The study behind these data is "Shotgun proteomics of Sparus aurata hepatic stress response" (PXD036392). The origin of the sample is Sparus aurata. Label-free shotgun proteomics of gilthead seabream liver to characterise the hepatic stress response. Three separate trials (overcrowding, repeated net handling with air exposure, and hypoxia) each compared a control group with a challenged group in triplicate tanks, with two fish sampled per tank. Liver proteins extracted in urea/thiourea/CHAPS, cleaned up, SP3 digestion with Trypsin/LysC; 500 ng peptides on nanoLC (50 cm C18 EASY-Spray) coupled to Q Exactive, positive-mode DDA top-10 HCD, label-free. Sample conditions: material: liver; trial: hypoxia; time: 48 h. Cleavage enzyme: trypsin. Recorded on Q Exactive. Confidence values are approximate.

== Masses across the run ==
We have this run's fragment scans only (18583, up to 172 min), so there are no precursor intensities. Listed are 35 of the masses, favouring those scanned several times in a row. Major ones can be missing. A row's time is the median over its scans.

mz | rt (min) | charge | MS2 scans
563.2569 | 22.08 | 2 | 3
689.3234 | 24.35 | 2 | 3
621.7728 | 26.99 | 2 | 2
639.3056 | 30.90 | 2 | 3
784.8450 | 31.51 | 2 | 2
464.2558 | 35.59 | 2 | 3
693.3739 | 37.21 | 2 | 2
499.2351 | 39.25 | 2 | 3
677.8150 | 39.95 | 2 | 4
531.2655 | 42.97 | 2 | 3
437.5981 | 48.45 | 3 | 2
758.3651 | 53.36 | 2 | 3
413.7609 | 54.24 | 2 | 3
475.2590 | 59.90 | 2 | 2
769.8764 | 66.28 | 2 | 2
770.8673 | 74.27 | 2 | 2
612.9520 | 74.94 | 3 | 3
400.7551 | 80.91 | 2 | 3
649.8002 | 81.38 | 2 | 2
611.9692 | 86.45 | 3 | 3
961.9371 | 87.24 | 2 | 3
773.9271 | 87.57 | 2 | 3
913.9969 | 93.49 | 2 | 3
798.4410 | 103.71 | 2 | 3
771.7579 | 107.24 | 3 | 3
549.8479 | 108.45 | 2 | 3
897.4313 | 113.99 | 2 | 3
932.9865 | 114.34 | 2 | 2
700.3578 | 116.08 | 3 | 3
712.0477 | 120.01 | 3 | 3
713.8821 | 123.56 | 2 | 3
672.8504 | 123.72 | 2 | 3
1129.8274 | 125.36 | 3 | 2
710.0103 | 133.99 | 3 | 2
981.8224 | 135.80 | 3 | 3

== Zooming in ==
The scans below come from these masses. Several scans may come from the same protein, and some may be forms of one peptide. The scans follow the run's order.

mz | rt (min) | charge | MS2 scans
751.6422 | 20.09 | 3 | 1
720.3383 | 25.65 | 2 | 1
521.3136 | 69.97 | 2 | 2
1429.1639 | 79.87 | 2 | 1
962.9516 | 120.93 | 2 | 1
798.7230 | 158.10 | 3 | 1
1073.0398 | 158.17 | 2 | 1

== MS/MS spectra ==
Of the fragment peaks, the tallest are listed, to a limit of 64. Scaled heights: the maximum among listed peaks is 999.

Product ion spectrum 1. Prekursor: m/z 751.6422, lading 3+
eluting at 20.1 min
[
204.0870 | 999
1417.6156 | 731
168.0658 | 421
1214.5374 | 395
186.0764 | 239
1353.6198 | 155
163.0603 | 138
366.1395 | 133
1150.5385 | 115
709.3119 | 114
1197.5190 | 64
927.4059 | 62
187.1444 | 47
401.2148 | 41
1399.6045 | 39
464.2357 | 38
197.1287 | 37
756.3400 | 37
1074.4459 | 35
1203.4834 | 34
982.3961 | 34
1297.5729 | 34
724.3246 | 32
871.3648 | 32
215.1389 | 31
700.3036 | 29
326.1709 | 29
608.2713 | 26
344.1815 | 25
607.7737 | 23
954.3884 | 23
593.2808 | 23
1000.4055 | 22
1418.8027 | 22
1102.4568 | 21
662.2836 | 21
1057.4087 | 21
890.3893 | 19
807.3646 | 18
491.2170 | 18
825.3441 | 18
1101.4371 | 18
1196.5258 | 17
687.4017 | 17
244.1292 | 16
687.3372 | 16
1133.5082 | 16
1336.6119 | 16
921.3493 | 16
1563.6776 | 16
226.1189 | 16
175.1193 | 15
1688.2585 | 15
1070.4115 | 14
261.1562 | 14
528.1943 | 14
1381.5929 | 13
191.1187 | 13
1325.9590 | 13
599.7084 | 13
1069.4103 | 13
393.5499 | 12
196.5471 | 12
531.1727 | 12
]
Candidate sequences: {"LTEM[Oxidation]GNYEN[Glycan:HexNAc2Hex3Fuc1]K": 0.90}
Ion assignments:
| m/z | ion |
|---|---|
| 168.0658 | oxonium HexNAc-2H2O |
| 186.0764 | oxonium HexNAc-H2O |
| 187.1444 | a2 |
| 197.1287 | b2-H2O |
| 204.0870 | oxonium HexNAc |
| 215.1389 | b2 |
| 244.1292 | y2-NH3 |
| 261.1562 | y2 |
| 326.1709 | b3-H2O |
| 344.1815 | b3 |
| 366.1395 | oxonium HexHexNAc |
| 491.2170 | b4 |
| 528.1943 | oxonium Hex2HexNAc |
| 607.7737 | Y0²⁺ |
| 608.2713 | Y0²⁺ iso1 |
| 662.2836 | b6 |
| 709.3119 | Y1²⁺ |
| 724.3246 | y6 |
| 807.3646 | y7-CH4SO |
| 825.3441 | b7 |
| 871.3648 | y7 |
| 890.3893 | b8-CH4SO |
| 954.3884 | b8 |
| 982.3961 | y8-H2O |
| 1000.4055 | y8 |
| 1214.5374 | Y0 |
| 1417.6156 | Y1 |
| 1563.6776 | Y1+Fuc |

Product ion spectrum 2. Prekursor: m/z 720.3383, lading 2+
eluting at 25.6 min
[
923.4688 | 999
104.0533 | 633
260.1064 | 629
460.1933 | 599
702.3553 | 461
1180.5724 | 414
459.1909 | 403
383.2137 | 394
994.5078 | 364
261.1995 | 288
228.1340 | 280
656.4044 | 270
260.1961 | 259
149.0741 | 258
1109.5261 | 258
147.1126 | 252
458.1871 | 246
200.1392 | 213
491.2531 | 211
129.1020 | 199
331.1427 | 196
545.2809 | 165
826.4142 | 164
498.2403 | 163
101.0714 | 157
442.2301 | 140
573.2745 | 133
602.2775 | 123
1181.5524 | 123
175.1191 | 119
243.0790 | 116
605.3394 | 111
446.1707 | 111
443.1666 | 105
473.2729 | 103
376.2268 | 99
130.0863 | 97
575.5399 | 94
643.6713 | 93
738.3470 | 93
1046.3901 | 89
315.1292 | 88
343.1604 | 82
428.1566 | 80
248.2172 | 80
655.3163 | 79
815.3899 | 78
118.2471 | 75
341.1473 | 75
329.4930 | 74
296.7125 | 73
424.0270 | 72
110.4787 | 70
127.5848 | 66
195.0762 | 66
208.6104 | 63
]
Candidate sequences: {"MQADAPSQLDHAR": 0.99}
Ion assignments:
| m/z | ion |
|---|---|
| 101.0714 | imm Q |
| 104.0533 | imm M |
| 175.1191 | y1 |
| 243.0790 | b2-NH3 |
| 260.1064 | b2 |
| 315.1292 | internal QAD |
| 331.1427 | b3 |
| 383.2137 | y3 |
| 428.1566 | b4-H2O |
| 446.1707 | b4 |
| 498.2403 | y4 |
| 826.4142 | y7 |
| 923.4688 | y8 |
| 994.5078 | y9 |
| 1109.5261 | y10 |
| 1180.5724 | y11 |

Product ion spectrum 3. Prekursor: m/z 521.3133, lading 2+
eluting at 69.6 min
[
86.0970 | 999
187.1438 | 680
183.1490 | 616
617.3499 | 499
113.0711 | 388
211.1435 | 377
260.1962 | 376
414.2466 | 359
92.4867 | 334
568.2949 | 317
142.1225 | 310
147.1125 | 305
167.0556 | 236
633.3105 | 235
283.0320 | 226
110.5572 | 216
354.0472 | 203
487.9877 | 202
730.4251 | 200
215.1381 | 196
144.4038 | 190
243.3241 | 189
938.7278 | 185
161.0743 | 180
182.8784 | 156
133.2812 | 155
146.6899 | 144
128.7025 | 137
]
Candidate sequences: {"ITPLVEEIK": 0.99}
Ion assignments:
| m/z | ion |
|---|---|
| 86.0970 | imm L/I |
| 147.1125 | y1 |
| 183.1490 | internal PL-CO |
| 187.1438 | a2 |
| 211.1435 | internal PL |
| 215.1381 | b2 |
| 260.1962 | y2 |
| 414.2466 | y7²⁺ |
| 568.2949 | internal PLVEE |
| 617.3499 | y5 |

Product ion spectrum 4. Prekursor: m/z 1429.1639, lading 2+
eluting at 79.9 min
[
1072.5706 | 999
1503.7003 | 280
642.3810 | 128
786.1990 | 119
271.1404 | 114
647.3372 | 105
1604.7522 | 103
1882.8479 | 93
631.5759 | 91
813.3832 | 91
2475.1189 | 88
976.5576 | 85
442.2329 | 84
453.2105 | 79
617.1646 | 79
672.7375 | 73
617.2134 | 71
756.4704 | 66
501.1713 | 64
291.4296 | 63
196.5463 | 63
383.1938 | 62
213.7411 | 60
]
Candidate sequences: {"GVNIGGAGSYVYDTPANNNASSTGVDSAAK": 0.60}
Ion assignments:
| m/z | ion |
|---|---|
| 271.1404 | b3 |
| 647.3372 | y7 |
| 1503.7003 | y16 |
| 1604.7522 | y17 |
| 1882.8479 | y19 |

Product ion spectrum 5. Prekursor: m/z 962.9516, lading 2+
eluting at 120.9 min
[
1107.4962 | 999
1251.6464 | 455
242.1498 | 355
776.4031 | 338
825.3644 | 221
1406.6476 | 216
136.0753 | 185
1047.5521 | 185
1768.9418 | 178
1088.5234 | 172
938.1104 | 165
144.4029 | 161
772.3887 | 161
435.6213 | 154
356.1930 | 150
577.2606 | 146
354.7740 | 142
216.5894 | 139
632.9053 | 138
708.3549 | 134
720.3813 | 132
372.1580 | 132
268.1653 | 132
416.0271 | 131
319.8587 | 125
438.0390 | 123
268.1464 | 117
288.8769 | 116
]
Candidate sequences: {"LQNYADLPANMDGLMMK": 0.90}
Ion assignments:
| m/z | ion |
|---|---|
| 136.0753 | imm Y |
| 242.1498 | b2 |
| 356.1930 | b3 |
| 825.3644 | y7 |
| 1107.4962 | y10 |
| 1406.6476 | y13 |

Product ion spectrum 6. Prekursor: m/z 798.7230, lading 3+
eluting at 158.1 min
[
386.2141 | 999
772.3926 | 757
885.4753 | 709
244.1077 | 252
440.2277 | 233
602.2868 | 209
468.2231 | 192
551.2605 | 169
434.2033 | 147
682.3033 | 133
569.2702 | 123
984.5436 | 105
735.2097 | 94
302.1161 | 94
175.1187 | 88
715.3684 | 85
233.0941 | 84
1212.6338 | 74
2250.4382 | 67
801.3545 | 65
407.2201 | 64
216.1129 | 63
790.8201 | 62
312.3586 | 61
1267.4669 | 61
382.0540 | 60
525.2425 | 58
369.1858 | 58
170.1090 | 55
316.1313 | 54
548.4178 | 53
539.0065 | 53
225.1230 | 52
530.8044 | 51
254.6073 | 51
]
Candidate sequences: {"[Gln->pyro-Glu]-QLGWTMTSFFNNVIGITDPNR": 0.99}
Ion assignments:
| m/z | ion |
|---|---|
| 175.1187 | y1 |
| 216.1129 | internal GW-CO |
| 225.1230 | b2 |
| 233.0941 | internal TM |
| 244.1077 | internal GW |
| 369.1858 | y3-NH3 |
| 386.2141 | y3 |
| 440.2277 | a4 |
| 468.2231 | b4 |
| 551.2605 | b5-H2O |
| 569.2702 | b5 |
| 602.2868 | y5 |
| 682.3033 | b6-H2O |
| 715.3684 | y6 |
| 772.3926 | y7 |
| 801.3545 | b7 |
| 885.4753 | y8 |
| 984.5436 | y9 |
| 1212.6338 | y11 |

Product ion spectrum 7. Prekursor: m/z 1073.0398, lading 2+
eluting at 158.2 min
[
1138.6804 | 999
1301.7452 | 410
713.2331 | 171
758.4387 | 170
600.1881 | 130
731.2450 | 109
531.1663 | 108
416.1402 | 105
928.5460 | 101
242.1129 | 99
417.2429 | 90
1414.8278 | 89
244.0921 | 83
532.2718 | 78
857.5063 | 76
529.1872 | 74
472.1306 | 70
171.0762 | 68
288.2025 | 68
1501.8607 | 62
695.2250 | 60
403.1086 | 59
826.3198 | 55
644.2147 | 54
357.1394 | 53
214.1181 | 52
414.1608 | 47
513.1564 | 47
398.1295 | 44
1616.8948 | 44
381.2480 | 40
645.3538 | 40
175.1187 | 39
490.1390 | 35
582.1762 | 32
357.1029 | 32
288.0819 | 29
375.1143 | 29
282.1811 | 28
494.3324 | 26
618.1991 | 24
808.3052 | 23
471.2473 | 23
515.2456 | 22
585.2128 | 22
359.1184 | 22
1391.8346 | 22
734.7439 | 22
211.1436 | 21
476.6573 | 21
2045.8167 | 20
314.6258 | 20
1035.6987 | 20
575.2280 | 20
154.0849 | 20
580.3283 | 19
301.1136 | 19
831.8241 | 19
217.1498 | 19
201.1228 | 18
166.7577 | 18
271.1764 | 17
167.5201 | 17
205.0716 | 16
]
Candidate sequences: {"[Acetyl]-AGADGDDSLYPIAVLIDELR": 0.99}
Ion assignments:
| m/z | ion |
|---|---|
| 171.0762 | b2 |
| 175.1187 | y1 |
| 201.1228 | internal SL |
| 211.1436 | internal PI |
| 214.1181 | a3 |
| 242.1129 | b3 |
| 244.0921 | internal GAD |
| 271.1764 | y2-NH3 |
| 282.1811 | internal PIA |
| 288.0819 | internal DGD |
| 288.2025 | y2 |
| 301.1136 | internal GADG |
| 357.1394 | b4 |
| 359.1184 | internal ADGD |
| 375.1143 | internal GDDS |
| 381.2480 | internal PIAV |
| 403.1086 | internal DGDD |
| 414.1608 | b5 |
| 417.2429 | y3 |
| 471.2473 | internal LIDE |
| 494.3324 | internal PIAVL |
| 515.2456 | y4-NH3 |
| 529.1872 | b6 |
| 532.2718 | y4 |
| 644.2147 | b7 |
| 645.3538 | y5 |
| 713.2331 | b8-H2O |
| 731.2450 | b8 |
| 758.4387 | y6 |
| 826.3198 | b9-H2O |
| 857.5063 | y7 |
| 928.5460 | y8 |
| 1138.6804 | y10 |
| 1301.7452 | y11 |
| 1414.8278 | y12 |
| 1501.8607 | y13 |
| 1616.8948 | y14 |

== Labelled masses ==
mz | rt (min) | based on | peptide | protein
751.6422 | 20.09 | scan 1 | LTEM[Oxidation]GNYEN[Glycan:HexNAc2Hex3Fuc1]K | Ependymin-2-like (A0A671U347)
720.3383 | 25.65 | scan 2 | MQADAPSQLDHAR | apoa1
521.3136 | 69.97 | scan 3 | ITPLVEEIK | apoa1
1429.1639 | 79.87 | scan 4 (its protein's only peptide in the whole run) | GVNIGGAGSYVYDTPANNNASSTGVDSAAK (uncertain) | CRIP2, if the peptide is right (rests on one peptide)
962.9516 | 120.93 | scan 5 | LQNYADLPANMDGLMMK | nt5c2b
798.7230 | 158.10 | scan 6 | [Gln->pyro-Glu]-QLGWTMTSFFNNVIGITDPNR | Ependymin-2-like (A0A671U347)
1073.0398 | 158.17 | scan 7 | [Acetyl]-AGADGDDSLYPIAVLIDELR | PPP2R1B

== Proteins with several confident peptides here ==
- Scans 1 and 6: 2 peptides of Ependymin-2-like (LOC115590600, A0A671U347). These scans cover residues 58-67 and 162-182 of its 213 residues.
- Scans 2 and 3: 2 peptides of Apolipoprotein A-I (apoa1, O42175). These scans cover residues 21-33 and 235-243 of its 260 residues.